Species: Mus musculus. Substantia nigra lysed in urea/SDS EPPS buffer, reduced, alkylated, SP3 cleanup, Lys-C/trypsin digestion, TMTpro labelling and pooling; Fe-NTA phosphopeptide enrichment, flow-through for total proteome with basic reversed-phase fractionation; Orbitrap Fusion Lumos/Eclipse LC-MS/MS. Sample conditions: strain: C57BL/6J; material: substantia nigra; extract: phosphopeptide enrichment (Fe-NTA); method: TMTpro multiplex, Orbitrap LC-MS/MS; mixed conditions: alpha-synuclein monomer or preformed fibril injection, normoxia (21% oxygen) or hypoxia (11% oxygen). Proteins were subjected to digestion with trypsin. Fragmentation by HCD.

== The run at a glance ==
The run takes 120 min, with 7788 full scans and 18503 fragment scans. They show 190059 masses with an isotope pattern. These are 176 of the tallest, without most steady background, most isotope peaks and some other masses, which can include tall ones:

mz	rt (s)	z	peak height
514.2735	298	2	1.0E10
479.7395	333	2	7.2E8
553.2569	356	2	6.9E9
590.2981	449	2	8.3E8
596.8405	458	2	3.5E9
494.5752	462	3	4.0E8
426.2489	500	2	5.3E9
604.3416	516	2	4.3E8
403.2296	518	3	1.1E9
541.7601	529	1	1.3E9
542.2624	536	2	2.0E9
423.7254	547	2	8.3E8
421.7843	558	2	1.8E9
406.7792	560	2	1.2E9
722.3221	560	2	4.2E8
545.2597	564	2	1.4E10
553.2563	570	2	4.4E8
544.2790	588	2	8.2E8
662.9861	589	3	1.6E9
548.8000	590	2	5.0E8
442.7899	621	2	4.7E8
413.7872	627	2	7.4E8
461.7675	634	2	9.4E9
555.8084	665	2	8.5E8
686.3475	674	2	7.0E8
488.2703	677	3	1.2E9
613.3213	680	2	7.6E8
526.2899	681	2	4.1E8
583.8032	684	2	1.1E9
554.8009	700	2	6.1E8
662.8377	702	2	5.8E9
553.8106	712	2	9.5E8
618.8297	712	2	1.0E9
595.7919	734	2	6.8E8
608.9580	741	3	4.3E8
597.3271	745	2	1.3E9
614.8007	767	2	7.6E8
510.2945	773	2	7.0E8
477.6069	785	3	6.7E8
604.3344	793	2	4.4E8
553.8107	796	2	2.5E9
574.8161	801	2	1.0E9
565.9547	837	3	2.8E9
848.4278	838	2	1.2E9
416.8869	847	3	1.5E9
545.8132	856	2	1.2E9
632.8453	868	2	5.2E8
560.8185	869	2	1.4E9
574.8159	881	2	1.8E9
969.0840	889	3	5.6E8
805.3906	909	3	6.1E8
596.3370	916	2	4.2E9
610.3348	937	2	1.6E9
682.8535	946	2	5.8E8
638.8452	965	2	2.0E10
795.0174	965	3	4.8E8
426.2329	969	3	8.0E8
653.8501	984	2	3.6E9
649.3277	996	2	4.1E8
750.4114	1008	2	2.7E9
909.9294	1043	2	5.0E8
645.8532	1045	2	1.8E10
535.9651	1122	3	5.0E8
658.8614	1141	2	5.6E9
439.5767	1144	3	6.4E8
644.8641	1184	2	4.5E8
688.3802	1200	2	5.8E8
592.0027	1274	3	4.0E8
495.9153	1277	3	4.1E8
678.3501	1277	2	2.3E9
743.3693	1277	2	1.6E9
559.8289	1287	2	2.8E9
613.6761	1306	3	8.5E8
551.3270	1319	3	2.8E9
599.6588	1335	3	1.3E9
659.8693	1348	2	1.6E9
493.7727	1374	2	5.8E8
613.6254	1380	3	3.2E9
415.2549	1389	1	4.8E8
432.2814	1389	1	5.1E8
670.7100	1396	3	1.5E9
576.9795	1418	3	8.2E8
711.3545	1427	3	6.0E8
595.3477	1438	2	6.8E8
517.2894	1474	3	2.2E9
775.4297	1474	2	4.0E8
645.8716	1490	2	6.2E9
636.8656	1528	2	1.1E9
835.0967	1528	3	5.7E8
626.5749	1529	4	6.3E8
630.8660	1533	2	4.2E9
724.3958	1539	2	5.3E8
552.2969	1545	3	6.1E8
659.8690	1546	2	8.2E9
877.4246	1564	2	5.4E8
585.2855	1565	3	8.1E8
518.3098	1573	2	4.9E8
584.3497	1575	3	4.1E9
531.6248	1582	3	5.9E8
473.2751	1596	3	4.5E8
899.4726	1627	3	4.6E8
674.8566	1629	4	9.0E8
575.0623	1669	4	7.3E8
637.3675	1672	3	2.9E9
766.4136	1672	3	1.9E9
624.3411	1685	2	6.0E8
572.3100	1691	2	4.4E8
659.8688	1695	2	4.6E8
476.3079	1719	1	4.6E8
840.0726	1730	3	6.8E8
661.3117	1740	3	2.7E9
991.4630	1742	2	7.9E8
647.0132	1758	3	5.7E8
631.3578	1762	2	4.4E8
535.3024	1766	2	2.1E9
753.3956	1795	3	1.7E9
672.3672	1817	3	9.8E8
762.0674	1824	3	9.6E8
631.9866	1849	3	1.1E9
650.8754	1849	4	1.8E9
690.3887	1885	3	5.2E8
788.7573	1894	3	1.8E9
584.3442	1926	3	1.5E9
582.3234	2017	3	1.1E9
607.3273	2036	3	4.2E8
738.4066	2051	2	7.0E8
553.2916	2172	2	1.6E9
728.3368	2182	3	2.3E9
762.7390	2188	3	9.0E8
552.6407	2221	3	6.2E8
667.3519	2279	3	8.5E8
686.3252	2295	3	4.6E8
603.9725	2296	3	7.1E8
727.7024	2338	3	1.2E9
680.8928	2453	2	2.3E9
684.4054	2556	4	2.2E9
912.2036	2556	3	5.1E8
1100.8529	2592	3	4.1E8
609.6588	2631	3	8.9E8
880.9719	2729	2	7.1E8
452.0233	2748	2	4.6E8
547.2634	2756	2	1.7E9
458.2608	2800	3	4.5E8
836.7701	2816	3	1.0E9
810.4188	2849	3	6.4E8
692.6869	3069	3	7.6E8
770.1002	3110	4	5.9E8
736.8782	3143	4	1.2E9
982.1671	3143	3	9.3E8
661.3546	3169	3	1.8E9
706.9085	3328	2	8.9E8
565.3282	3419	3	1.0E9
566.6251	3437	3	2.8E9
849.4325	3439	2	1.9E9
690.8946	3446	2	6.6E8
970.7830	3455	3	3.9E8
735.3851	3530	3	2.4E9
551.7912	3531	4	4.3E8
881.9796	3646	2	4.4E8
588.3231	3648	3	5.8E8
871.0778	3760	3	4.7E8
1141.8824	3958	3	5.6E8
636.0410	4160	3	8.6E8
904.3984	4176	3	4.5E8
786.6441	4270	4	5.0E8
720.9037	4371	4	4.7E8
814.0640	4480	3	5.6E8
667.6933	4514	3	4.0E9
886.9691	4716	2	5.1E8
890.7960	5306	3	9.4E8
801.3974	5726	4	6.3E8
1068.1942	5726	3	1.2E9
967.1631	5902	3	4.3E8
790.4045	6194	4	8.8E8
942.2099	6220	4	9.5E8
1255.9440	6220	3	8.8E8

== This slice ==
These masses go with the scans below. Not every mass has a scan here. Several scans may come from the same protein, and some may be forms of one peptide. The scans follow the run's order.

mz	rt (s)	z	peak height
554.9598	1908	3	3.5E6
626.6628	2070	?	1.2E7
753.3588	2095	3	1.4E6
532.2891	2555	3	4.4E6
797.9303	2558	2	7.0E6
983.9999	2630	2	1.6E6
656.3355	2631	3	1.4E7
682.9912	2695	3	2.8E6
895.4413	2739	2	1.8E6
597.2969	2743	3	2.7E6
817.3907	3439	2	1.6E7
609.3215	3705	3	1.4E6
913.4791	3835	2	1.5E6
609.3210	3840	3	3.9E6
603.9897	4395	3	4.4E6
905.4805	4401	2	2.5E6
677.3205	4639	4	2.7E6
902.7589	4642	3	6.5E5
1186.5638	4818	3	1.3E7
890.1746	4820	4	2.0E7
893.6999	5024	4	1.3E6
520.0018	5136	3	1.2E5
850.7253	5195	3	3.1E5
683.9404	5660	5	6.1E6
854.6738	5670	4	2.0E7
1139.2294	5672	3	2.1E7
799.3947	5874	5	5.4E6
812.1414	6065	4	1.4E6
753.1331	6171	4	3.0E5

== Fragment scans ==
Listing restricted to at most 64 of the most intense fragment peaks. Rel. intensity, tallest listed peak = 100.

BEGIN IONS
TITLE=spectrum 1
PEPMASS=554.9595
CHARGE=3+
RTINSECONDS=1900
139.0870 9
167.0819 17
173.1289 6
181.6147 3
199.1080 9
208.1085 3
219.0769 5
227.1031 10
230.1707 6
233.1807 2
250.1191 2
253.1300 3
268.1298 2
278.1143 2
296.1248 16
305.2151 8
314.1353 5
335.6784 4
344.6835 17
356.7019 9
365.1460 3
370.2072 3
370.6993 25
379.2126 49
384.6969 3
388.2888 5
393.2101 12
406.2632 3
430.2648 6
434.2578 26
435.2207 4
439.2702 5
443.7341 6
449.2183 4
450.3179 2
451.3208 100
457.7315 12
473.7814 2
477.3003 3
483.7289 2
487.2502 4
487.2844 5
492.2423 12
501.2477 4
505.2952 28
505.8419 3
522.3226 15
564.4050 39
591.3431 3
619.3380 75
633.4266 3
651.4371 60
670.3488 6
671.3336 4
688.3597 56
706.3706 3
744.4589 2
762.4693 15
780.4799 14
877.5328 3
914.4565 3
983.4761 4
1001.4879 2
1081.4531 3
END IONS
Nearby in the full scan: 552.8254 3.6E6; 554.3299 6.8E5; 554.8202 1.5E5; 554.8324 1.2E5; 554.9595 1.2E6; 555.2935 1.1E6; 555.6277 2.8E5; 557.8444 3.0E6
Peptide call: [TMTpro]-EANS[Phospho]PESLK[TMTpro] [0.99]
Source protein: Synaptotagmin-4 (Syt4, P40749)
Fragment annotation:
y1	451.3208
y2	564.4050
y3	651.4371
y4	780.4799
y5	877.5328
y5^2+	439.2702
b1	434.2578
b2	505.2952
b3	619.3380
y3-H2O	633.4266
y4-H2O	762.4693
y5-H2O^2+	430.2648
y6-H3PO4^2+	473.7814
b2-H2O	487.2844
b4-H3PO4	688.3597
b6-H3PO4	914.4565
b7-H3PO4	1001.4879
b7-H2O	1081.4531
a1	406.2632
a2	477.3003
a3	591.3431
internal PE-CO	199.1080
internal PE	227.1031
internal PES-H2O	296.1248
internal PES	314.1353
cleaved tag	305.2151

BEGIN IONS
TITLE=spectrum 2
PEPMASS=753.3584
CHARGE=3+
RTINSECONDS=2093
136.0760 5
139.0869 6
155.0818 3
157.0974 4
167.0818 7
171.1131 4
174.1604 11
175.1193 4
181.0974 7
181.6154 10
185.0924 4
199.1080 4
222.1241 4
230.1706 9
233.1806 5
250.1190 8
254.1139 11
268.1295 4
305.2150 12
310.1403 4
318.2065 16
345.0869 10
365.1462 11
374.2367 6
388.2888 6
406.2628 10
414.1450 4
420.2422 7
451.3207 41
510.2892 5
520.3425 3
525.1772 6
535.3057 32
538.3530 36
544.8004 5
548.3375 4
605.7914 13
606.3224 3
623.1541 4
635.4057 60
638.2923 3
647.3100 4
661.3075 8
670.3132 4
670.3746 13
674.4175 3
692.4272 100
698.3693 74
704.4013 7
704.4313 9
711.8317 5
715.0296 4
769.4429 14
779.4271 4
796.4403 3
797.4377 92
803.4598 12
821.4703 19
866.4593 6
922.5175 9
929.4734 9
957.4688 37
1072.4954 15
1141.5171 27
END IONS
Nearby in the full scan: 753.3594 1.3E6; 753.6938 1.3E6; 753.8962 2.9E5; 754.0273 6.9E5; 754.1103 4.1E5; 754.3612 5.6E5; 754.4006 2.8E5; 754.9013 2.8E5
Peptide call: [TMTpro]-TEYVC[Carbamidomethyl]DS[Phospho]PTEGPSK[TMTpro] [0.99]
Source protein: Vezatin (Vezt, Q3ZK22)
Fragment annotation:
y1	451.3207
y2	538.3530
y3	635.4057
y3^2+	318.2065
y4	692.4272
y5	821.4703
y6	922.5175
y7^2+	510.2892
b1	406.2628
b2	535.3057
b3	698.3693
b4	797.4377
b5	957.4688
b6	1072.4954
y2-H2O	520.3425
y4-H2O	674.4175
y5-H2O	803.4598
y8-H3PO4^2+	544.8004
b4-H2O	779.4271
b7-H3PO4	1141.5171
a3	670.3746
a4	769.4429
a5	929.4734
internal GP	155.0818
internal PS-CO	157.0974
internal PS-H2O	167.0818
internal PT-CO	171.1131
internal PT-H2O	181.0974
internal PS	185.0924
internal PT	199.1080
immonium Y	136.0760
cleaved tag	305.2150

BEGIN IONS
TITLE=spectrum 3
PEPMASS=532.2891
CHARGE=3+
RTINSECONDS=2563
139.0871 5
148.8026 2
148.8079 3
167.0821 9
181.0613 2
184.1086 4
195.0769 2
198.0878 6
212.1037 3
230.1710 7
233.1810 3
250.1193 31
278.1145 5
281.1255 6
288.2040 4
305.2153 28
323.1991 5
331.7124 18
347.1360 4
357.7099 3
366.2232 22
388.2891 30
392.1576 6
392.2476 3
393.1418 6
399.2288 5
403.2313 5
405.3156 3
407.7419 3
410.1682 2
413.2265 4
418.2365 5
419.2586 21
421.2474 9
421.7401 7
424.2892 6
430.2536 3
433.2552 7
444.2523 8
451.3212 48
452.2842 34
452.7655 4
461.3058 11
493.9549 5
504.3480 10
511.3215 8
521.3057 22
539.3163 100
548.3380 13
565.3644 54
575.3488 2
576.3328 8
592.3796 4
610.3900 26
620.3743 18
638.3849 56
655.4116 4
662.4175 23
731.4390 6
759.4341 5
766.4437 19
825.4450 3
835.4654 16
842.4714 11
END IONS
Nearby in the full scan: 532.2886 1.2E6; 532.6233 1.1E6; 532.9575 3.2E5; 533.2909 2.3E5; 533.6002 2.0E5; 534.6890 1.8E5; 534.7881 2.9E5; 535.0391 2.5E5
Peptide call: [TMTpro]-FSVQS[Phospho]PNK[TMTpro] [0.99]
Source protein: WD repeat domain 17 (Wdr17, E9Q271)
Fragment annotation:
y1	451.3212
y2	565.3644
y3	662.4175
y3^2+	331.7124
b1	452.2842
b2	539.3163
b3	638.3849
b4	766.4437
y2-NH3	548.3380
y3-NH3^2+	323.1991
y4-H3PO4	731.4390
y4-H3PO4^2+	366.2232
y5-H3PO4^2+	430.2536
b2-H2O	521.3057
b3-H2O	620.3743
b5-H3PO4	835.4654
a1	424.2892
a2	511.3215
a3	610.3900
internal PN-CO	184.1086
internal PN	212.1037
cleaved tag	305.2153

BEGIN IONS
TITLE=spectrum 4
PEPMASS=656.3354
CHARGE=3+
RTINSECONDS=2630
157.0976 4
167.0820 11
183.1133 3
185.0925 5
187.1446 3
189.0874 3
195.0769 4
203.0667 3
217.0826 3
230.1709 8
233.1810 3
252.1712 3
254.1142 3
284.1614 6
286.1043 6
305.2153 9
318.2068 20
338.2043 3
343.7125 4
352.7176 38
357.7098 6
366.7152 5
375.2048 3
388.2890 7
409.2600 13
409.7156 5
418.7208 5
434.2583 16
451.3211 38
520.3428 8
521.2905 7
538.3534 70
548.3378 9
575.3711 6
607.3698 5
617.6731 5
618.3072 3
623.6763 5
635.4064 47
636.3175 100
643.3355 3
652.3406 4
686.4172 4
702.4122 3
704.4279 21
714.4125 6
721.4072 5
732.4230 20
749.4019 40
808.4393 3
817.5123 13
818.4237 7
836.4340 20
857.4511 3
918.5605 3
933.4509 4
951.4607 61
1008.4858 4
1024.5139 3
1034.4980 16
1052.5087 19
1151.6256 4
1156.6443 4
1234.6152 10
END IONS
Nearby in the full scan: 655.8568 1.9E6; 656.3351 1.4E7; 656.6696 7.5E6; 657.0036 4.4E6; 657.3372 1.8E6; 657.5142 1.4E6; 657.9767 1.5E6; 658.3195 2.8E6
Peptide call: [TMTpro]-ESDLSDTLS[Phospho]PSK[TMTpro] [0.99]
Source protein: Sarcolemmal membrane-associated protein (Slmap, Q3URD3)
Fragment annotation:
y1	451.3211
y2	538.3534
y3	635.4064
y3^2+	318.2068
b1	434.2583
b2	521.2905
b3	636.3175
b4	749.4019
b5	836.4340
b6	951.4607
b7	1052.5087
y2-H2O	520.3428
y4-H3PO4	704.4279
y4-H3PO4^2+	352.7176
y5-H3PO4	817.5123
y5-H3PO4^2+	409.2600
y6-H3PO4	918.5605
b3-H2O	618.3072
b5-H2O	818.4237
b6-H2O	933.4509
b7-H2O	1034.4980
b9-H3PO4	1234.6152
a4	721.4072
a5	808.4393
a7	1024.5139
precursor-H3PO4^3+	623.6763
internal PS-CO	157.0976
internal PS-H2O	167.0820
internal PS	185.0925
internal DT-CO	189.0874
internal SD	203.0667
internal DT	217.0826
cleaved tag	305.2153

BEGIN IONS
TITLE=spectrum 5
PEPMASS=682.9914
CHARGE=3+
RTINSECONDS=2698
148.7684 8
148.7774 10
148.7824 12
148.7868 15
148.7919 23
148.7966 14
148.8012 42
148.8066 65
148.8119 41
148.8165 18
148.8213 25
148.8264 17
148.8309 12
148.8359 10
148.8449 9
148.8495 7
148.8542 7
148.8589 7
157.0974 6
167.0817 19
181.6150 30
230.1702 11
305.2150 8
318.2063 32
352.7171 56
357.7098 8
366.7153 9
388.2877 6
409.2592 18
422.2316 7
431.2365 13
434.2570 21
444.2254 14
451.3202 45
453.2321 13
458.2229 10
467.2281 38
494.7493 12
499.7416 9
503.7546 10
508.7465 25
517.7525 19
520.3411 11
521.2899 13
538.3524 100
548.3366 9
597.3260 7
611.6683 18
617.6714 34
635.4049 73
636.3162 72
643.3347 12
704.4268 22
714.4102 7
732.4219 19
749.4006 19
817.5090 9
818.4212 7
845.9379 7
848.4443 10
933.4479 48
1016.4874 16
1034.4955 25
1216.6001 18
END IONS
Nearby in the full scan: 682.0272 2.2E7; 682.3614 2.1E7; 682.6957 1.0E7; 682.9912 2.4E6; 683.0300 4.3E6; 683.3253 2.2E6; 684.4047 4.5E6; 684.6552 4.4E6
Compared with scan 4, the neutral mass is about 79.97 Da heavier. Shared peaks include that scan's b1, b2, b3, b4, y1, y2, y3 and y3^2+.
Peptide call: [TMTpro]-ESDLS[Phospho]DTLS[Phospho]PSK[TMTpro] [0.99]
Source protein: Sarcolemmal membrane-associated protein (Slmap, Q3URD3)
Fragment annotation:
y1	451.3202
y2	538.3524
y3	635.4049
y3^2+	318.2063
b1	434.2570
b2	521.2899
b3	636.3162
b4	749.4006
y2-H2O	520.3411
y4-H3PO4	704.4268
y4-H3PO4^2+	352.7171
y5-H3PO4	817.5090
y5-H3PO4^2+	409.2592
b5-H3PO4	818.4212
b6-H3PO4	933.4479
b7-H3PO4	1034.4955
cleaved tag	305.2150

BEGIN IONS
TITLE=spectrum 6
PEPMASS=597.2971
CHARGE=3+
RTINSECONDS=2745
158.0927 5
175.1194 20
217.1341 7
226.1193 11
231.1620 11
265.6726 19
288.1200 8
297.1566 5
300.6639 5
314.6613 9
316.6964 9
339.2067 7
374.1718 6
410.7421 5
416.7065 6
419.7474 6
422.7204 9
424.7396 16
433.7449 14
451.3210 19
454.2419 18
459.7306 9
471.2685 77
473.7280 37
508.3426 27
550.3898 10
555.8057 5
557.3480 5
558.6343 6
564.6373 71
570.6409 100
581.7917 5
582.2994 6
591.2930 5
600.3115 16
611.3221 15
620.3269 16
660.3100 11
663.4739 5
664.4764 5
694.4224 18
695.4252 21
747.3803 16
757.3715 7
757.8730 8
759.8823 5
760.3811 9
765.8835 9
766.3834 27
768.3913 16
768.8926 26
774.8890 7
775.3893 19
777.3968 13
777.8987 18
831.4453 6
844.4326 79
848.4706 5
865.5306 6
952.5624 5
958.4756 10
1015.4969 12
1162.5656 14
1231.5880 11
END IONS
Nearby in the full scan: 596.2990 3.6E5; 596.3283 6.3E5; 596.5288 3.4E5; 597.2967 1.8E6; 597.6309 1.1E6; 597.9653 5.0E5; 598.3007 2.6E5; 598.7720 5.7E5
Peptide call: [TMTpro]-RS[Phospho]FGNPFEPQAR [0.99]
Source protein: Calcium/calmodulin-dependent protein kinase kinase 1 (Camkk1, Q8VBY2)
Fragment annotation:
y1	175.1194
y4	471.2685
y5	600.3115
y6	747.3803
y7	844.4326
y7^2+	422.7204
y8	958.4756
y9	1015.4969
y10	1162.5656
y10^2+	581.7917
b1^2+	231.1620
b2^2+	314.6613
b3	775.3893
b4^2+	416.7065
b5^2+	473.7280
b8^2+	660.3100
y1-NH3	158.0927
y4-NH3	454.2419
y5-H2O	582.2994
y11-H3PO4	1231.5880
b2-H3PO4^2+	265.6726
b3-H2O	757.3715
b3-H3PO4^2+	339.2067
b5-H3PO4	848.4706
b5-H3PO4^2+	424.7396
b8-H3PO4^2+	611.3221
precursor-H3PO4^3+	564.6373
precursor-H2O^3+	591.2930
internal PQ	226.1193
internal PQA	297.1566
internal PFE	374.1718

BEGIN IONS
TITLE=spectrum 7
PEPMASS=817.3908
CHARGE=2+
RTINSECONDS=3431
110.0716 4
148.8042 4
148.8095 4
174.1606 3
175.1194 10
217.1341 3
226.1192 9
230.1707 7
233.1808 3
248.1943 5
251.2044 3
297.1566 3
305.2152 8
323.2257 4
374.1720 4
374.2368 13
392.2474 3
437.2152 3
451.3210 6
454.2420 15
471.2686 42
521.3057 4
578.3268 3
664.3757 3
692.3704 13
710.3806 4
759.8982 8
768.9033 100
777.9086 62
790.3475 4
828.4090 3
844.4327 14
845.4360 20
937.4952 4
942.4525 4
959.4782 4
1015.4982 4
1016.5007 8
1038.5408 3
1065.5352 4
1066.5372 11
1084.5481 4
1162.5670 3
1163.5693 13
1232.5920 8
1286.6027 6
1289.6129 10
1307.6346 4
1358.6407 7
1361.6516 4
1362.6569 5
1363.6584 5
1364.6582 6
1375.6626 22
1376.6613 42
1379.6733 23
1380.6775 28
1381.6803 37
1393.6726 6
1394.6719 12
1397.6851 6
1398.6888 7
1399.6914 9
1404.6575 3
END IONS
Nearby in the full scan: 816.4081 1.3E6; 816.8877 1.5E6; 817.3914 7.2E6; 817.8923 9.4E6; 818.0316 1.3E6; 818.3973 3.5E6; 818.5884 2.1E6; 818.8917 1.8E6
Against scan 6, this peptide measures about 156.10 Da lighter. Shared peaks include that scan's y1, y4, y7, y9 and y10.
Peptide call: [TMTpro]-S[Phospho]FGNPFEPQAR [0.99]
Source protein: Calcium/calmodulin-dependent protein kinase kinase 1 (Camkk1, Q8VBY2)
Fragment annotation:
y1	175.1194
y4	471.2686
y7	844.4327
y9	1015.4982
y10	1162.5670
b4	790.3475
y4-NH3	454.2420
b2-H3PO4	521.3057
b3-H3PO4	578.3268
b4-H3PO4	692.3704
b7-H3PO4	1065.5352
cleaved tag	305.2152

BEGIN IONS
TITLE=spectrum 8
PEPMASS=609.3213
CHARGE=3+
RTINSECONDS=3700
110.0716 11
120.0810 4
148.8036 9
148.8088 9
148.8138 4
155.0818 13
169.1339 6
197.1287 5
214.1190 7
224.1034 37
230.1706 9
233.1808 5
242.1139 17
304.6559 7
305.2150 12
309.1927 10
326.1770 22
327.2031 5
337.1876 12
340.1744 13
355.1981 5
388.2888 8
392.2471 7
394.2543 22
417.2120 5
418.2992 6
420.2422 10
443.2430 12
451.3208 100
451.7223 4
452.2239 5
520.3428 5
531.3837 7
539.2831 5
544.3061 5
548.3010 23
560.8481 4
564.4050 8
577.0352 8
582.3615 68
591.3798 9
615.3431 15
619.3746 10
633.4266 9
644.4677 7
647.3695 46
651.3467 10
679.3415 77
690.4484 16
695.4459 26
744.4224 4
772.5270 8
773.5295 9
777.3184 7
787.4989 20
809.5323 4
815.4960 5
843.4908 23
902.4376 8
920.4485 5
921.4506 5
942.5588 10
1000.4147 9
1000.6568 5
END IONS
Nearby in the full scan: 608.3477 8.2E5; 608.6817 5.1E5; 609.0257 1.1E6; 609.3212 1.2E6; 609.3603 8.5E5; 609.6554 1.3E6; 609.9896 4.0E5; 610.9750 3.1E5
Peptide call: [TMTpro]-SM[Oxidation]S[Phospho]APGSLLMK[TMTpro] [0.99]
Source protein: Calcium/calmodulin-dependent protein kinase kinase 1 (Camkk1, Q8VBY2)
Fragment annotation:
y1	451.3208
y2	582.3615
y3	695.4459
b1	392.2471
b2	539.2831
b4	777.3184
b4-H3PO4	679.3415
b7-H3PO4	920.4485
b7-H2O	1000.4147
internal PGS-H2O	224.1034
internal PGS	242.1139
internal PGSL	355.1981
cleaved tag	305.2150
b7-H3PO4 isotope	921.4506

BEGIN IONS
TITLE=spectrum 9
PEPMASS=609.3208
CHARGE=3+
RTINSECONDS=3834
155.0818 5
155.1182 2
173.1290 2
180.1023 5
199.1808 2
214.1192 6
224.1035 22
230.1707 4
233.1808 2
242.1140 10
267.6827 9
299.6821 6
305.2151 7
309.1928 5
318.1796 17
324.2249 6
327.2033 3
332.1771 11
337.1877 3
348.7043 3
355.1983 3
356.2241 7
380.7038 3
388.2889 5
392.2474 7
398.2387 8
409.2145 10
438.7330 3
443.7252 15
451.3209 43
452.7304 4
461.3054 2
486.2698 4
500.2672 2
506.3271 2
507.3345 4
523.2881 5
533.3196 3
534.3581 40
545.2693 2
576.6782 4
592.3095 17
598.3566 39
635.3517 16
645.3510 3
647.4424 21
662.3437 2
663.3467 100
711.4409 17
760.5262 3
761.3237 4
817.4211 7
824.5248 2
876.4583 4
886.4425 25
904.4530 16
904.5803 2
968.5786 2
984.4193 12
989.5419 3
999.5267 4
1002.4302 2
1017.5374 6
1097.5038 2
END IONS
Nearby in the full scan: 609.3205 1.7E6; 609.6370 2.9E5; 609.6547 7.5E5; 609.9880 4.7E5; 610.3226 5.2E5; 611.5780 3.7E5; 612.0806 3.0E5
Peptide call: [TMTpro]-SMS[Phospho]APGSLLM[Oxidation]K[TMTpro] [0.99]
Source protein: Calcium/calmodulin-dependent protein kinase kinase 1 (Camkk1, Q8VBY2)
Fragment annotation:
y1	451.3209
y2	598.3566
y2^2+	299.6821
y3	711.4409
y3^2+	356.2241
y4	824.5248
y6	968.5786
y7^2+	533.3196
b1	392.2474
b2	523.2881
b4	761.3237
b7	1002.4302
y2-CH4SO	534.3581
y2-CH4SO^2+	267.6827
y3-CH4SO	647.4424
y3-CH4SO^2+	324.2249
y4-CH4SO	760.5262
y6-CH4SO	904.5803
b3-H3PO4	592.3095
b4-H3PO4	663.3467
b6-H3PO4	817.4211
b7-H3PO4	904.4530
b7-H2O	984.4193
b8-H3PO4	1017.5374
b8-H2O	1097.5038
internal PG	155.0818
internal PGS-H2O	224.1035
internal PGS	242.1140
internal PGSL	355.1983
cleaved tag	305.2151

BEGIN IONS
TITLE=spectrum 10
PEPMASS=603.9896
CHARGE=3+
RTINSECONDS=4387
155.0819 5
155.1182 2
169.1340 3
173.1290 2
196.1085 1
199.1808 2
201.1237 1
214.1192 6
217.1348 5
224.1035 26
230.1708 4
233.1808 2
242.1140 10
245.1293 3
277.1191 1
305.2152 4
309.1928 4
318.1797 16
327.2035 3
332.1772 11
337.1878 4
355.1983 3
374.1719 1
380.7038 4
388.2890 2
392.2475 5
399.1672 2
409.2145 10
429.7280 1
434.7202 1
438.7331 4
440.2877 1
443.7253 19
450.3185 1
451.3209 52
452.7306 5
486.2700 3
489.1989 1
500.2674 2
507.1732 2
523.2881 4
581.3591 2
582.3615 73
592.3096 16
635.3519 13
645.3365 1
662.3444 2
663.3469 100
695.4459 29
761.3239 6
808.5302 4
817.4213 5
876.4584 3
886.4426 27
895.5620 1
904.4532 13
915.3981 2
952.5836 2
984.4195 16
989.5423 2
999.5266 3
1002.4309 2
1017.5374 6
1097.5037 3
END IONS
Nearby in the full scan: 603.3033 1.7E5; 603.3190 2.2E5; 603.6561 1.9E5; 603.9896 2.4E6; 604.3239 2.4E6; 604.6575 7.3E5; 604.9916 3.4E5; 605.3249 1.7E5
Relative to scan 9, this peptide measures about 15.99 Da lighter. Recurring here: that scan's b1, b2, b4, b7 and y1. Shifted by that mass: scan 9's y2 to 582.3615, y3 to 695.4459, y4 to 808.5302, y6 to 952.5836.
Peptide call: [TMTpro]-SMS[Phospho]APGSLLMK[TMTpro] [0.99]
Source protein: Calcium/calmodulin-dependent protein kinase kinase 1 (Camkk1, Q8VBY2)
Fragment annotation:
y1	451.3209
y2	582.3615
y3	695.4459
y4	808.5302
y5	895.5620
y6	952.5836
b1	392.2475
b2	523.2881
b4	761.3239
b6	915.3981
b7	1002.4309
b3-H3PO4	592.3096
b4-H3PO4	663.3469
b6-H3PO4	817.4213
b7-H3PO4	904.4532
b7-H2O	984.4195
b8-H3PO4	1017.5374
b8-H2O	1097.5037
internal PG	155.0819
internal SL-CO	173.1290
internal SL	201.1237
internal PGS-H2O	224.1035
internal PGS	242.1140
internal PGSL	355.1983
cleaved tag	305.2152

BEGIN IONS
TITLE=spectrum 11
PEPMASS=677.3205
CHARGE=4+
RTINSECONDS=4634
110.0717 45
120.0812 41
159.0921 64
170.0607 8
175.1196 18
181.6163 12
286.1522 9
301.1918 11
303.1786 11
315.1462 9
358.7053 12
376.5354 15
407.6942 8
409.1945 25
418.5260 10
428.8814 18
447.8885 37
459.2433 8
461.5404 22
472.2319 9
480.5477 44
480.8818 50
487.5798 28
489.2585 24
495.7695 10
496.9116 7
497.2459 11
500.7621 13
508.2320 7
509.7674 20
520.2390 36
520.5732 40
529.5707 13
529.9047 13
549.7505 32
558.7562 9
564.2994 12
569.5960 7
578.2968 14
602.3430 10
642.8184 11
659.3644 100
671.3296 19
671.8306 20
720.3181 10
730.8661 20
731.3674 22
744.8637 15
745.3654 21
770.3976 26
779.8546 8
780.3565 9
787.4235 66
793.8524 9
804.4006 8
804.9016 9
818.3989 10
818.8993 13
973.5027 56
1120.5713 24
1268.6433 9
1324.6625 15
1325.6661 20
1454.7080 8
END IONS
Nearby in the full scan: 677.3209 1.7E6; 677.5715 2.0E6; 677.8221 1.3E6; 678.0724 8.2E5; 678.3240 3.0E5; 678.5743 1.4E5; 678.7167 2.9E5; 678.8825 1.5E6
Peptide call: [TMTpro]-RAS[Phospho]DSNTHEGFFWQGLWQR [0.99]
Source protein: F-box only protein 6 (Fbxo6, Q9QZN4)
Fragment annotation:
y1	175.1196
y2	303.1786
y3	489.2585
y4	602.3430
y5	659.3644
y6	787.4235
y7	973.5027
y8	1120.5713
y10	1324.6625
b4^2+	407.6942
b6^2+	508.2320
b7^2+	558.7562
b8^3+	418.5260
b9^3+	461.5404
b10^2+	720.3181
b10^3+	480.5477
b11^2+	793.8524
b11^3+	529.5707
y2-NH3	286.1522
y3-NH3	472.2319
y6-NH3	770.3976
b3-H3PO4^2+	301.1918
b4-H3PO4^2+	358.7053
b6-H3PO4^2+	459.2433
b7-H3PO4^2+	509.7674
b7-H2O^2+	549.7505
b8-H3PO4^2+	578.2968
b9-H3PO4^2+	642.8184
b10-H3PO4^2+	671.3296
b11-H3PO4^2+	744.8637
b12-H3PO4^2+	818.3989
internal WQ	315.1462
immonium H	110.0717
immonium F	120.0812
immonium W	159.0921
b10^3+ isotope	480.8818
b11^3+ isotope	529.9047
b10-H3PO4^2+ isotope	671.8306
b11-H3PO4^2+ isotope	745.3654
b12-H3PO4^2+ isotope	818.8993
y10 isotope	1325.6661

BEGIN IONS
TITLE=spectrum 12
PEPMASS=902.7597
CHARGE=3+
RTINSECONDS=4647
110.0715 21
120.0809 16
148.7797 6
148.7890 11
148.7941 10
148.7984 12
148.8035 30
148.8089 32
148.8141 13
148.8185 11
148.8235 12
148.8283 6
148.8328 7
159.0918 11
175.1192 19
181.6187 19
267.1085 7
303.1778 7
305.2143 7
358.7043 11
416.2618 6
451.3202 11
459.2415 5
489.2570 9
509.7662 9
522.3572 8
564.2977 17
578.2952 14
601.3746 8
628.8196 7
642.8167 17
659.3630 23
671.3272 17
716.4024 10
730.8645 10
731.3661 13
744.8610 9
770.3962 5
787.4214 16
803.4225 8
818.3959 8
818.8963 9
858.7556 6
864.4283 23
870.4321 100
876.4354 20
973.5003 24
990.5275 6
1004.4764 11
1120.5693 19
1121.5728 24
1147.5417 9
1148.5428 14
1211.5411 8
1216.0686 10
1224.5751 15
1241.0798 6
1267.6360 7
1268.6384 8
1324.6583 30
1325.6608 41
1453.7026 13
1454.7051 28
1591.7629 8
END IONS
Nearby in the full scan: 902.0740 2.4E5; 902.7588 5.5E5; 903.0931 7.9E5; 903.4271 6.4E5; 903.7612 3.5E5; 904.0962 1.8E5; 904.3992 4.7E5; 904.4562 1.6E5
Same neutral mass as scan 11, at another charge and at about the same time. The peaks in common include that scan's y1, y2, y3, y5, y6, y7, y8 and y10.
Peptide call: [TMTpro]-RAS[Phospho]DSNTHEGFFWQGLWQR [0.98]
Source protein: F-box only protein 6 (Fbxo6, Q9QZN4)
Fragment annotation:
y1	175.1192
y2	303.1778
y3	489.2570
y5	659.3630
y6	787.4214
y7	973.5003
y8	1120.5693
y9	1267.6360
y10	1324.6583
y11	1453.7026
y6-NH3	770.3962
b3-H3PO4	601.3746
b4-H3PO4	716.4024
b4-H3PO4^2+	358.7043
b6-H3PO4^2+	459.2415
b7-H3PO4^2+	509.7662
b8-H3PO4^2+	578.2952
b9-H3PO4^2+	642.8167
b10-H3PO4^2+	671.3272
b11-H3PO4^2+	744.8610
b12-H3PO4^2+	818.3959
immonium H	110.0715
immonium F	120.0809
immonium W	159.0918
cleaved tag	305.2143
b12-H3PO4^2+ isotope	818.8963
y8 isotope	1121.5728
y9 isotope	1268.6384
y10 isotope	1325.6608

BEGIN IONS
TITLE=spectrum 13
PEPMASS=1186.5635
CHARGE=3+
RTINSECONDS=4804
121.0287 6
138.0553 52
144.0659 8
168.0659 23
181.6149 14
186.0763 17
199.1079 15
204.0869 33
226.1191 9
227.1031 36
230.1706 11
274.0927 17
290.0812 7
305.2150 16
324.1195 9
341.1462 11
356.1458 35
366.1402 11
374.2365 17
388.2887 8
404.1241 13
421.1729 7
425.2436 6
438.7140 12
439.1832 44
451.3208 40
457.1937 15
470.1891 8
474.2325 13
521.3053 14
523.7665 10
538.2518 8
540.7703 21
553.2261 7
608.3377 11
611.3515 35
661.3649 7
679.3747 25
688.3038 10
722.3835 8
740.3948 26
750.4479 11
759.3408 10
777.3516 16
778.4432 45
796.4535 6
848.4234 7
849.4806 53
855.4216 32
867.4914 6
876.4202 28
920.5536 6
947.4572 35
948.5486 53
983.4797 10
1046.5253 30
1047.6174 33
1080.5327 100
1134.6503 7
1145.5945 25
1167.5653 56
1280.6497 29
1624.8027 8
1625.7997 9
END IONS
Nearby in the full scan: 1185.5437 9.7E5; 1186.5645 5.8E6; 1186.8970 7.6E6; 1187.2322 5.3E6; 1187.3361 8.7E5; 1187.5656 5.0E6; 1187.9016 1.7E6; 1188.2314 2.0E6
Peptide call: [TMTpro]-S[Phospho]FSAVAVVSSC[Carbamidomethyl]ENPEETVLSPQDEC[Carbamidomethyl]K[TMTpro] [0.99]
Source protein: Inward rectifier potassium channel 16 (Kcnj16, Q9Z307)
Fragment annotation:
y1	451.3208
y2	611.3515
y3	740.3948
y4	855.4216
y5	983.4797
y6	1080.5327
y6^2+	540.7703
y7	1167.5653
y8	1280.6497
b4	777.3516
b5	876.4202
b6	947.4572
b7	1046.5253
b8	1145.5945
y3-H2O	722.3835
b2-H3PO4	521.3053
b3-H3PO4	608.3377
b3-H2O	688.3038
b4-H3PO4	679.3747
b4-H2O	759.3408
b5-H3PO4	778.4432
b6-H3PO4	849.4806
b7-H3PO4	948.5486
b8-H3PO4	1047.6174
b9-H3PO4	1134.6503
b13-H3PO4	1624.8027
a5	848.4234
internal PE-CO	199.1079
internal PQ	226.1191
internal PE	227.1031
internal C[Carbamidomethyl]E	290.0812
internal ENP	341.1462
internal PEE	356.1458
internal C[Carbamidomethyl]EN	404.1241
internal PEET	457.1937
internal ENPE	470.1891
cleaved tag	305.2150
b13-H3PO4 isotope	1625.7997

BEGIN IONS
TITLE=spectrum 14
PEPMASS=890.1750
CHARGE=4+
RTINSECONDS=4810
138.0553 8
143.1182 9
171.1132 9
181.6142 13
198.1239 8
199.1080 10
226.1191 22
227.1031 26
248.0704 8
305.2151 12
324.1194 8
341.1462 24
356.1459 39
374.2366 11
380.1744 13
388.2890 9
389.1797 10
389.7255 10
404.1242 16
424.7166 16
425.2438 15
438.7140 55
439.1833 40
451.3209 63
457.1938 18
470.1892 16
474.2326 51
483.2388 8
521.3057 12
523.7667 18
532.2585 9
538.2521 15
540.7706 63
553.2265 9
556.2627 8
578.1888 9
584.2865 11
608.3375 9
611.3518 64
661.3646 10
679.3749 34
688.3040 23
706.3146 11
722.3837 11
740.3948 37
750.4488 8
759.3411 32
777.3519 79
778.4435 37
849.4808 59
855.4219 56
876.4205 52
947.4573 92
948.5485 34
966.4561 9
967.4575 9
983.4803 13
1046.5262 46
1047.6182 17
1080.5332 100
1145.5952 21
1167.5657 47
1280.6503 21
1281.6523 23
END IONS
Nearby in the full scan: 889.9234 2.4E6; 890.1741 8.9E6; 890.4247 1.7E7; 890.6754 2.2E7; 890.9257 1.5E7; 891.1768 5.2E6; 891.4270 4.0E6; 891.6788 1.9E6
Same neutral mass as scan 13, in a different charge state and at about the same time. Shared peaks include that scan's y2, y3, y4, y5, y6, y6^2+, y7 and y8.
Peptide call: [TMTpro]-S[Phospho]FSAVAVVSSC[Carbamidomethyl]ENPEETVLSPQDEC[Carbamidomethyl]K[TMTpro] [0.98]
Source protein: Inward rectifier potassium channel 16 (Kcnj16, Q9Z307)
Fragment annotation:
y1	451.3209
y2	611.3518
y3	740.3948
y4	855.4219
y5	983.4803
y6	1080.5332
y6^2+	540.7706
y7	1167.5657
y7^2+	584.2865
y8	1280.6503
b3	706.3146
b4	777.3519
b5	876.4205
b6	947.4573
b7	1046.5262
b8	1145.5952
y3-H2O	722.3837
y5-NH3	966.4561
y5-H2O^2+	483.2388
y6-NH3^2+	532.2585
b2-H3PO4	521.3057
b3-H3PO4	608.3375
b3-H2O	688.3040
b4-H3PO4	679.3749
b4-H2O	759.3411
b5-H3PO4	778.4435
b6-H3PO4	849.4808
b7-H3PO4	948.5485
b8-H3PO4	1047.6182
internal AV-CO	143.1182
internal AV	171.1132
internal PQ-CO	198.1239
internal PE-CO	199.1080
internal PQ	226.1191
internal PE	227.1031
internal SC[Carbamidomethyl]	248.0704
internal ENP	341.1462
internal PEE	356.1459
internal C[Carbamidomethyl]EN	404.1242
internal PEET	457.1938
internal ENPE	470.1892
internal PEETV	556.2627
cleaved tag	305.2151
y5-NH3 isotope	967.4575
y8 isotope	1281.6523

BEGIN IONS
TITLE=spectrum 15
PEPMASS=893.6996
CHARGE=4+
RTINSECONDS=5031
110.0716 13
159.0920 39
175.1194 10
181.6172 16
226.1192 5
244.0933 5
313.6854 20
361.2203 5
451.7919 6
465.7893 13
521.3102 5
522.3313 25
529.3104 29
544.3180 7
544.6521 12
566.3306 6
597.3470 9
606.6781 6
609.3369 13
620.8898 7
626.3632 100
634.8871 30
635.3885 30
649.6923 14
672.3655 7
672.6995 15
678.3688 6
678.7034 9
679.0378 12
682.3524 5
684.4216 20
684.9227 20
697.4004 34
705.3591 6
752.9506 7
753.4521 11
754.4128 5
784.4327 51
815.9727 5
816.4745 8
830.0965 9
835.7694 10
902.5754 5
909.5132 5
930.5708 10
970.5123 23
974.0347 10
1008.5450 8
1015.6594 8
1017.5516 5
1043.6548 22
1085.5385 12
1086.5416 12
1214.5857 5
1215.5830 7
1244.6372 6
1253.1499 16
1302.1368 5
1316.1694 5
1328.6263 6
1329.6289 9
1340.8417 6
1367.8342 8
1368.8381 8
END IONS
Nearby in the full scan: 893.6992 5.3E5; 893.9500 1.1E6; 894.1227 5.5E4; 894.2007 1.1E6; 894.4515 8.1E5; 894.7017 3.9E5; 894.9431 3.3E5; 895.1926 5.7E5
Peptide call: [TMTpro]-RELAGVLPQVHGS[Phospho]WESLNEDWSAPPASVR [0.90] or [TMTpro]-RELAGVLPQVHGSWES[Phospho]LNEDWSAPPASVR [0.05]
Localization is not certain.
Source protein: CDC42 effector protein 1 (Cdc42ep1, A0A0R4J0S1)
Fragment annotation, taking the likeliest candidate:
y1	175.1194
y3	361.2203
y5	529.3104
y6	626.3632
y6^2+	313.6854
y7	697.4004
y8	784.4327
y9	970.5123
y10	1085.5385
y11	1214.5857
y12	1328.6263
b6	930.5708
b6^2+	465.7893
b7	1043.6548
b7^2+	522.3313
b9^2+	634.8871
b10	1367.8342
b10^2+	684.4216
b11^2+	752.9506
b12^3+	521.3102
y6-NH3	609.3369
b13-H3PO4^2+	815.9727
a6	902.5754
a7	1015.6594
internal PQ	226.1192
internal NE	244.0933
immonium H	110.0716
immonium W	159.0920
b9^2+ isotope	635.3885
b10^2+ isotope	684.9227
b11^2+ isotope	753.4521
b13-H3PO4^2+ isotope	816.4745
y10 isotope	1086.5416
y11 isotope	1215.5830
y12 isotope	1329.6289
b10 isotope	1368.8381

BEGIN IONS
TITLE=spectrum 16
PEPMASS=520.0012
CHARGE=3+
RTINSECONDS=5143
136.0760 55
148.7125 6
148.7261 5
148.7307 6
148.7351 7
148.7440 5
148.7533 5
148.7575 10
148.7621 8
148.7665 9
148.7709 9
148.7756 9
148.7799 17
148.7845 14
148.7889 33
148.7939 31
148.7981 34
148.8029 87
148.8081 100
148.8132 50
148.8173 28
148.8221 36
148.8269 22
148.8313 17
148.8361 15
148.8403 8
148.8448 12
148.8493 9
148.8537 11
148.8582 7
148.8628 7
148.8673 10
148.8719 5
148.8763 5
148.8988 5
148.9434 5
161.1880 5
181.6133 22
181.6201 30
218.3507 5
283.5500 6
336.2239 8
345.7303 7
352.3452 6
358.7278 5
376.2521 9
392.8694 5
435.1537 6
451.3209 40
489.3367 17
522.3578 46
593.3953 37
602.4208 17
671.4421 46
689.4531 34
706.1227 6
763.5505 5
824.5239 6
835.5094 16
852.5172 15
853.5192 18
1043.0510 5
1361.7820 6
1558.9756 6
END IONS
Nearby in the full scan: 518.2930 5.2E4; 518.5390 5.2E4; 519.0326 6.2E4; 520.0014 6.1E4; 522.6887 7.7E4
Peptide call: [TMTpro]-AILSYLAAK[TMTpro] [0.99]
Source protein: Glutathione S-transferase A4 (Gsta4, P24472)
Fragment annotation:
y1	451.3209
y2	522.3578
y3	593.3953
b1	376.2521
b2	489.3367
b3	602.4208
b4	689.4531
b5	852.5172
b4-H2O	671.4421
a5	824.5239
immonium Y	136.0760

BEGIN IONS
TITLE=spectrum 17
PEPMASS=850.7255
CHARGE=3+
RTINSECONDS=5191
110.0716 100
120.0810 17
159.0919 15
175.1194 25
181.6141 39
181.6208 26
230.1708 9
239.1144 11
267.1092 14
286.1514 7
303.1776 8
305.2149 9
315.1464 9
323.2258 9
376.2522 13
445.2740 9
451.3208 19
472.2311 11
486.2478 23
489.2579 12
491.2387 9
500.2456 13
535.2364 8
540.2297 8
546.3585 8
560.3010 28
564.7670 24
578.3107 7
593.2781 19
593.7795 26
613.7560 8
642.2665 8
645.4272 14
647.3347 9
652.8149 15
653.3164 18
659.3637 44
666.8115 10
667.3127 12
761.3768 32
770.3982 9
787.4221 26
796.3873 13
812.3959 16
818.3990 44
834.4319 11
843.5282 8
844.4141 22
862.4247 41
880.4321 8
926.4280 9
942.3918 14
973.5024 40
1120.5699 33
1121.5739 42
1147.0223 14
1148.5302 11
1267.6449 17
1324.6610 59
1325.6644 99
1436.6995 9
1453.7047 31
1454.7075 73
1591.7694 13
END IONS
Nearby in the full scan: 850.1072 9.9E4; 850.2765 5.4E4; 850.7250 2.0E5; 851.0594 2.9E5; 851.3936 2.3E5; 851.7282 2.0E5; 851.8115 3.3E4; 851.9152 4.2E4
Relative to scan 11, the neutral mass is about 156.10 Da lighter. The peaks in common include scan 11's y1, y2, y3, y5, y6, y7, y8 and y10. Shifted by that mass, divided by the ion's charge: scan 11's b10^2+ to 642.2665 (b9^2+ here).
Peptide call: [TMTpro]-ASDS[Phospho]NTHEGFFWQGLWQR [0.85] or [TMTpro]-AS[Phospho]DSNTHEGFFWQGLWQR [0.10]
Localization is not certain.
Source protein: F-box only protein 6 (Fbxo6, Q9QZN4)
Fragment annotation, taking the likeliest candidate:
y1	175.1194
y2	303.1776
y3	489.2579
y5	659.3637
y6	787.4221
y7	973.5024
y8	1120.5699
y9	1267.6449
y10	1324.6610
y11	1453.7047
b1	376.2522
b3	578.3107
b8^2+	613.7560
b9^2+	642.2665
y2-NH3	286.1514
y3-NH3	472.2311
y6-NH3	770.3982
b2-H2O	445.2740
b3-H2O	560.3010
b4-H3PO4	647.3347
b5-H3PO4	761.3768
b6-H3PO4	862.4247
b6-H2O	942.3918
b7-H3PO4^2+	500.2456
b7-H2O^2+	540.2297
b8-H3PO4^2+	564.7670
b9-H3PO4^2+	593.2781
b10-H3PO4^2+	666.8115
internal TH	239.1144
internal HE	267.1092
internal WQ	315.1464
immonium H	110.0716
immonium F	120.0810
immonium W	159.0919
cleaved tag	305.2149
b9-H3PO4^2+ isotope	593.7795
b10-H3PO4^2+ isotope	667.3127
y8 isotope	1121.5739

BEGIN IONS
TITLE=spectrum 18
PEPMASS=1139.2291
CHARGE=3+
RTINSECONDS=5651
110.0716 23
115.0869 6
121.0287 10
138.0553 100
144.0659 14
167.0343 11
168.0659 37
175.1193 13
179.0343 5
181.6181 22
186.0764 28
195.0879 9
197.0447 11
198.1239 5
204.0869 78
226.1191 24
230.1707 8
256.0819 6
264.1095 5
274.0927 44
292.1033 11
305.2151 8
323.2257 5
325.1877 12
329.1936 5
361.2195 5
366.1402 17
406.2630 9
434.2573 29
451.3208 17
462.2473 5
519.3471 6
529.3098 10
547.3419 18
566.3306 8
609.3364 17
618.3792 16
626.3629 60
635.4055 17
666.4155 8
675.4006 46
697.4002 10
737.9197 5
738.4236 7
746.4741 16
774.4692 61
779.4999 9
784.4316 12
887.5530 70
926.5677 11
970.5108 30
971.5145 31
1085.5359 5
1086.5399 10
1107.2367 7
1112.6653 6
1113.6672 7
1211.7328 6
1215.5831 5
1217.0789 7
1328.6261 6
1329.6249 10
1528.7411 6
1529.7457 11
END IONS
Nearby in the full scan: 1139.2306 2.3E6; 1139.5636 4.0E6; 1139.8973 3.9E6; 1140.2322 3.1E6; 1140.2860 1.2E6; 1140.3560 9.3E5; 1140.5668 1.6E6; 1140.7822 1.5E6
Against scan 15, the neutral mass is about 156.10 Da lighter. Recurring here: that scan's y3, y5, y6, y7, y8, y9, y10 and y12. Shifted by that mass: that scan's b6 to 774.4692 (b5 here), b7 to 887.5530 (b6 here), b10 to 1211.7328 (b9 here).
Peptide call: [TMTpro]-ELAGVLPQVHGS[Phospho]WESLNEDWSAPPASVR [0.98]
Source protein: CDC42 effector protein 1 (Cdc42ep1, A0A0R4J0S1)
Fragment annotation:
y1	175.1193
y3	361.2195
y5	529.3098
y6	626.3629
y7	697.4002
y8	784.4316
y9	970.5108
y10	1085.5359
y12	1328.6261
y14	1528.7411
b1	434.2573
b2	547.3419
b3	618.3792
b4	675.4006
b5	774.4692
b6	887.5530
b8	1112.6653
b9	1211.7328
y6-NH3	609.3364
b12-H3PO4^2+	737.9197
a1	406.2630
a2	519.3471
a5	746.4741
internal HG	195.0879
internal PQ-CO	198.1239
internal PQ	226.1191
internal PQV	325.1877
internal PQVH	462.2473
immonium H	110.0716
cleaved tag	305.2151
b12-H3PO4^2+ isotope	738.4236
y9 isotope	971.5145
b8 isotope	1113.6672
y14 isotope	1529.7457

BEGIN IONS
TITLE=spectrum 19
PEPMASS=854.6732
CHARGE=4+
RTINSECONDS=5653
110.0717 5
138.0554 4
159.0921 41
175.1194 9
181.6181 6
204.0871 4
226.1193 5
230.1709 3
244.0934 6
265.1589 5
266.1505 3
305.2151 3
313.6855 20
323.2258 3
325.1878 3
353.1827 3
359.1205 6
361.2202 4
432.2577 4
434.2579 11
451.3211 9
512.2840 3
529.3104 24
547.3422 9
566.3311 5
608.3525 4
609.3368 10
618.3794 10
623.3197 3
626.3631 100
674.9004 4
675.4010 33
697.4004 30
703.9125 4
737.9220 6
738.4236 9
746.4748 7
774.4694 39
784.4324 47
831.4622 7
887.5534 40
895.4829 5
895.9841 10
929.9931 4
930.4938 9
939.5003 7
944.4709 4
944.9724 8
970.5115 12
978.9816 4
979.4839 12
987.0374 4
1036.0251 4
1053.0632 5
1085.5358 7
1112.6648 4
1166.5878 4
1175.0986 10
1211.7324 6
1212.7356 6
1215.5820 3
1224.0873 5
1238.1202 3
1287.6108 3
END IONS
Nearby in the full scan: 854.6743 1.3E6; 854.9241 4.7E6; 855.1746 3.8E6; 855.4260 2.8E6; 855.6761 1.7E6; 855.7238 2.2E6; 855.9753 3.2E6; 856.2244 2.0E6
The same neutral mass as scan 18, in a different charge state and at about the same time. Recurring here: that scan's y1, y3, y5, y6, y7, y8, y9 and y10.
Peptide call: [TMTpro]-ELAGVLPQVHGS[Phospho]WESLNEDWSAPPASVR [0.98]
Source protein: CDC42 effector protein 1 (Cdc42ep1, A0A0R4J0S1)
Fragment annotation:
y1	175.1194
y3	361.2202
y4	432.2577
y5	529.3104
y5^2+	265.1589
y6	626.3631
y6^2+	313.6855
y7	697.4004
y8	784.4324
y9	970.5115
y10	1085.5358
b1	434.2579
b2	547.3422
b3	618.3794
b4	675.4010
b5	774.4694
b6	887.5534
b8	1112.6648
b9	1211.7324
b10^2+	674.9004
b14^2+	944.4709
y5-NH3	512.2840
y6-H2O	608.3525
y6-NH3	609.3368
b12-H3PO4^2+	737.9220
b14-H3PO4^2+	895.4829
b15-H2O^2+	978.9816
b16-NH3^2+	1036.0251
a5	746.4748
internal PQ	226.1193
internal NE	244.0934
internal APP	266.1505
internal PQV	325.1878
internal SAPP	353.1827
internal NED	359.1205
immonium H	110.0717
immonium W	159.0921
cleaved tag	305.2151
b12-H3PO4^2+ isotope	738.4236
b14-H3PO4^2+ isotope	895.9841
b14^2+ isotope	944.9724
b9 isotope	1212.7356

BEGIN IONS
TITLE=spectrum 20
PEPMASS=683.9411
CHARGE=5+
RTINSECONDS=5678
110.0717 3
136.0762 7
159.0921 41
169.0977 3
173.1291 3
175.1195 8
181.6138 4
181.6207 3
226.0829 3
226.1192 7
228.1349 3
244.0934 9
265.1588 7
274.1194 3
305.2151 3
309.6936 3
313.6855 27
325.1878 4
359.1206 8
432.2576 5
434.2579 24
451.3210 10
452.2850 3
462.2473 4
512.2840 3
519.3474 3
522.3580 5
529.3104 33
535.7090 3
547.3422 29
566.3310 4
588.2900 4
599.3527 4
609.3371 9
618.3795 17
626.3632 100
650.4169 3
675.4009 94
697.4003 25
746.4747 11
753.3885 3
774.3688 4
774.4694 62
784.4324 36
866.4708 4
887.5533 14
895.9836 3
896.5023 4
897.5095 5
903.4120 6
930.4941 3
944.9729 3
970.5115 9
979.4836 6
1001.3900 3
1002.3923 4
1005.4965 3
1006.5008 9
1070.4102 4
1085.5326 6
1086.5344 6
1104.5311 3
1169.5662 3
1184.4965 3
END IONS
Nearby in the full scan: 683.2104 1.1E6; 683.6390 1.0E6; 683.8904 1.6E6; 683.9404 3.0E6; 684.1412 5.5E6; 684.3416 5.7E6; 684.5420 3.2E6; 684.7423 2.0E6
The same neutral mass as scan 18, in a different charge state and at about the same time. Recurring here: that scan's b6, y1, y5, y6, y7, y8, y9 and y10.
Peptide call: [TMTpro]-ELAGVLPQVHGS[Phospho]WESLNEDWSAPPASVR [0.50] or [TMTpro]-ELAGVLPQVHGSWES[Phospho]LNEDWSAPPASVR [0.45]
Localization is not certain.
Source protein: CDC42 effector protein 1 (Cdc42ep1, A0A0R4J0S1)
Fragment annotation, taking the likeliest candidate:
y1	175.1195
y4	432.2576
y5	529.3104
y5^2+	265.1588
y6	626.3632
y6^2+	313.6855
y7	697.4003
y8	784.4324
y9	970.5115
y10	1085.5326
b1	434.2579
b2	547.3422
b3	618.3795
b4	675.4009
b5	774.4694
b6	887.5533
y5-NH3	512.2840
y6-NH3	609.3371
b15-NH3^2+	979.4836
a2	519.3474
a5	746.4747
internal AP	169.0977
internal NE-H2O	226.0829
internal PQ	226.1192
internal QV	228.1349
internal NE	244.0934
internal WS	274.1194
internal PQV	325.1878
internal NED	359.1206
internal PQVH	462.2473
immonium H	110.0717
immonium W	159.0921
cleaved tag	305.2151
y10 isotope	1086.5344

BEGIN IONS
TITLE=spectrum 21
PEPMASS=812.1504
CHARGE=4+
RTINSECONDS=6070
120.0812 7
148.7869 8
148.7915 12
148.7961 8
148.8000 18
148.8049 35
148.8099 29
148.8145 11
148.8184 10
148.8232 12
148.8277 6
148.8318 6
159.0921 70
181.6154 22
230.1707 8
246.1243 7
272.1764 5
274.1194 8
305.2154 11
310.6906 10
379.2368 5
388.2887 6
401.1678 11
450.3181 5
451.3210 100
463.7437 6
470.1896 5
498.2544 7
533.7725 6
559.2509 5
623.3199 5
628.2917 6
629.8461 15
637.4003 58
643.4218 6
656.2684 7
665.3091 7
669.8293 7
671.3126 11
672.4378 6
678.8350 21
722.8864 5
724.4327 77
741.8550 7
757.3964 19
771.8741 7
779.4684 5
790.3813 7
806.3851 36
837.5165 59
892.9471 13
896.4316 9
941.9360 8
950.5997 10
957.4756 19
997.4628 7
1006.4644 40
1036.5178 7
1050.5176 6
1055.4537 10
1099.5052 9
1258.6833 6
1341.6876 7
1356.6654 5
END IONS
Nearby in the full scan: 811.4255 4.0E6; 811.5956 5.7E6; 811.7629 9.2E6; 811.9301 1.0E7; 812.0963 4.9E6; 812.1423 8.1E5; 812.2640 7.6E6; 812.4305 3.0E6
Peptide call: [TMTpro]-RLS[Phospho]NASASGQWS[Phospho]PTSDWILSWK[TMTpro] [0.85] or [TMTpro]-RLSNASAS[Phospho]GQWS[Phospho]PTSDWILSWK[TMTpro] [0.05]
Localization is not certain.
Source protein: Protein HID1 (Hid1, Q8R1F6)
Fragment annotation, taking the likeliest candidate:
y1	451.3210
y2	637.4003
y3	724.4327
y4	837.5165
y5	950.5997
b5^2+	463.7437
b10	1356.6654
b10^2+	678.8350
b11^2+	771.8741
b16^2+	1055.4537
y2-NH3^2+	310.6906
b3-H3PO4	643.4218
b4-H3PO4^2+	379.2368
b6-H2O^2+	498.2544
b7-H2O^2+	533.7725
b10-H3PO4	1258.6833
b10-H3PO4^2+	629.8461
b10-H2O^2+	669.8293
b11-H3PO4^2+	722.8864
b12-H3PO4^2+	806.3851
b16-H3PO4^2+	1006.4644
b17-H3PO4^2+	1099.5052
internal SW-CO	246.1243
internal SW	274.1194
internal PTSD	401.1678
immonium W	159.0921
cleaved tag	305.2154

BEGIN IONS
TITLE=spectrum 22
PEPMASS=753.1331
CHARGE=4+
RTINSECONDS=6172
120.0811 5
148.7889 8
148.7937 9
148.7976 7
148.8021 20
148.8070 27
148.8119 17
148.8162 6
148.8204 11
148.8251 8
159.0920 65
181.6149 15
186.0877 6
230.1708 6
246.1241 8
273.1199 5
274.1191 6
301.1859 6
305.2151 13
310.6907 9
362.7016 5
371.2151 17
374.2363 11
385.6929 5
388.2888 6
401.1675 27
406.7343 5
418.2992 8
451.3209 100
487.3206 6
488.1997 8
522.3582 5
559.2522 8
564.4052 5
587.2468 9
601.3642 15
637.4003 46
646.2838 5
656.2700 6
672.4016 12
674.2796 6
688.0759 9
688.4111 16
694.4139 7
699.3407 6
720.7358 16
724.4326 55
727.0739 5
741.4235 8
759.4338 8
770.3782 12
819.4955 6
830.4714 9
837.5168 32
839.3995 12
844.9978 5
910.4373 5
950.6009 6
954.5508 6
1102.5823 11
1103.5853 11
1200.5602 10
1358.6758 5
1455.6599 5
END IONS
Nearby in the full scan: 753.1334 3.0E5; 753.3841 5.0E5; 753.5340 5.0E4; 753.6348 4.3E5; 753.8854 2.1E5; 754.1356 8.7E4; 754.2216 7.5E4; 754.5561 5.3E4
Compared with scan 21, the neutral mass is about 236.07 Da lighter. Recurring here: scan 21's y1, y2, y3, y4 and y5.
Peptide call: [TMTpro]-LS[Phospho]NASASGQWSPTSDWILSWK[TMTpro] [0.99]
Source protein: Protein HID1 (Hid1, Q8R1F6)
Fragment annotation:
y1	451.3209
y2	637.4003
y3	724.4326
y4	837.5168
y5	950.6009
b1	418.2992
b3	699.3407
b4	770.3782
b9	1200.5602
y2-NH3^2+	310.6907
b2-H3PO4	487.3206
b3-H3PO4	601.3642
b4-H3PO4	672.4016
b5-H3PO4	759.4338
b5-H2O	839.3995
b6-H3PO4	830.4714
b6-H2O	910.4373
b9-H3PO4	1102.5823
b11-H2O	1455.6599
internal NA	186.0877
internal WS-CO	246.1241
internal NAS	273.1199
internal WS	274.1191
internal PTSD	401.1675
internal PTSDW	587.2468
immonium W	159.0920
cleaved tag	305.2151
b9-H3PO4 isotope	1103.5853

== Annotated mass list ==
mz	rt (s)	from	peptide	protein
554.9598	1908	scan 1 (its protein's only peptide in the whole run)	[TMTpro]-EANS[Phospho]PESLK[TMTpro]	Syt4 (rests on one peptide)
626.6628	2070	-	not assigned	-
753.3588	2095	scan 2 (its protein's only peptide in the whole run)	[TMTpro]-TEYVC[Carbamidomethyl]DS[Phospho]PTEGPSK[TMTpro]	Vezt (rests on one peptide)
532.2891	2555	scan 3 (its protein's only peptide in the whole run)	[TMTpro]-FSVQS[Phospho]PNK[TMTpro]	Wdr17 (rests on one peptide)
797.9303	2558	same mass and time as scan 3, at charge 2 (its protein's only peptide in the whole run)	[TMTpro]-FSVQS[Phospho]PNK[TMTpro]	Wdr17 (rests on one peptide)
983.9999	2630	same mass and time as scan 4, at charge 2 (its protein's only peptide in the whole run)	[TMTpro]-ESDLSDTLS[Phospho]PSK[TMTpro]	Slmap (rests on one peptide)
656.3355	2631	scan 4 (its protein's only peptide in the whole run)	[TMTpro]-ESDLSDTLS[Phospho]PSK[TMTpro]	Slmap (rests on one peptide)
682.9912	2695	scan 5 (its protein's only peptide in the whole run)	[TMTpro]-ESDLS[Phospho]DTLS[Phospho]PSK[TMTpro]	Slmap (rests on one peptide)
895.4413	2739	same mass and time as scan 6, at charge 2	[TMTpro]-RS[Phospho]FGNPFEPQAR	Camkk1
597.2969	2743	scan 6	[TMTpro]-RS[Phospho]FGNPFEPQAR	Camkk1
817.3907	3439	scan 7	[TMTpro]-S[Phospho]FGNPFEPQAR	Camkk1
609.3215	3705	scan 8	[TMTpro]-SM[Oxidation]S[Phospho]APGSLLMK[TMTpro]	Camkk1
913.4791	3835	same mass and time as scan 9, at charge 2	[TMTpro]-SMS[Phospho]APGSLLM[Oxidation]K[TMTpro]	Camkk1
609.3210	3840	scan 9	[TMTpro]-SMS[Phospho]APGSLLM[Oxidation]K[TMTpro]	Camkk1
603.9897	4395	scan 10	[TMTpro]-SMS[Phospho]APGSLLMK[TMTpro]	Camkk1
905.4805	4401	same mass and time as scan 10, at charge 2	[TMTpro]-SMS[Phospho]APGSLLMK[TMTpro]	Camkk1
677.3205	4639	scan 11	[TMTpro]-RAS[Phospho]DSNTHEGFFWQGLWQR	Fbxo6
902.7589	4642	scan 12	[TMTpro]-RAS[Phospho]DSNTHEGFFWQGLWQR	Fbxo6
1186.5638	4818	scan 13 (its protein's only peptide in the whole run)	[TMTpro]-S[Phospho]FSAVAVVSSC[Carbamidomethyl]ENPEETVLSPQDEC[Carbamidomethyl]K[TMTpro]	Kcnj16 (rests on one peptide)
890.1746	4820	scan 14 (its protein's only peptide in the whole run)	[TMTpro]-S[Phospho]FSAVAVVSSC[Carbamidomethyl]ENPEETVLSPQDEC[Carbamidomethyl]K[TMTpro]	Kcnj16 (rests on one peptide)
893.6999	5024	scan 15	[TMTpro]-RELAGVLPQVHGS[Phospho]WESLNEDWSAPPASVR (site uncertain)	Cdc42ep1
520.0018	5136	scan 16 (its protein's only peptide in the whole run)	[TMTpro]-AILSYLAAK[TMTpro]	Gsta4 (rests on one peptide)
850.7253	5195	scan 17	[TMTpro]-ASDS[Phospho]NTHEGFFWQGLWQR (site uncertain)	Fbxo6
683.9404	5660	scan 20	[TMTpro]-ELAGVLPQVHGS[Phospho]WESLNEDWSAPPASVR (site uncertain)	Cdc42ep1
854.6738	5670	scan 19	[TMTpro]-ELAGVLPQVHGS[Phospho]WESLNEDWSAPPASVR	Cdc42ep1
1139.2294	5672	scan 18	[TMTpro]-ELAGVLPQVHGS[Phospho]WESLNEDWSAPPASVR	Cdc42ep1
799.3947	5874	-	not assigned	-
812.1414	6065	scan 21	[TMTpro]-RLS[Phospho]NASASGQWS[Phospho]PTSDWILSWK[TMTpro] (site uncertain)	Hid1
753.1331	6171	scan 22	[TMTpro]-LS[Phospho]NASASGQWSPTSDWILSWK[TMTpro]	Hid1

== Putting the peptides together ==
- Scans 6, 7, 8, 9 and 10: 3 peptides of Calcium/calmodulin-dependent protein kinase kinase 1 (Camkk1, Q8VBY2). These scans cover residues 457-468 and 473-483 of its 505 residues.
- Scans 11, 12 and 17: 2 peptides of F-box only protein 6 (Fbxo6, Q9QZN4). These scans cover residues 274-292 of its 295 residues.
- Scans 15, 18, 19 and 20: 2 peptides of CDC42 effector protein 1 (Cdc42ep1, A0A0R4J0S1). These scans cover residues 356-384 of its 409 residues.
- Scans 21 and 22: 2 peptides of Protein HID1 (Hid1, Q8R1F6). These scans cover residues 668-689 of its 788 residues.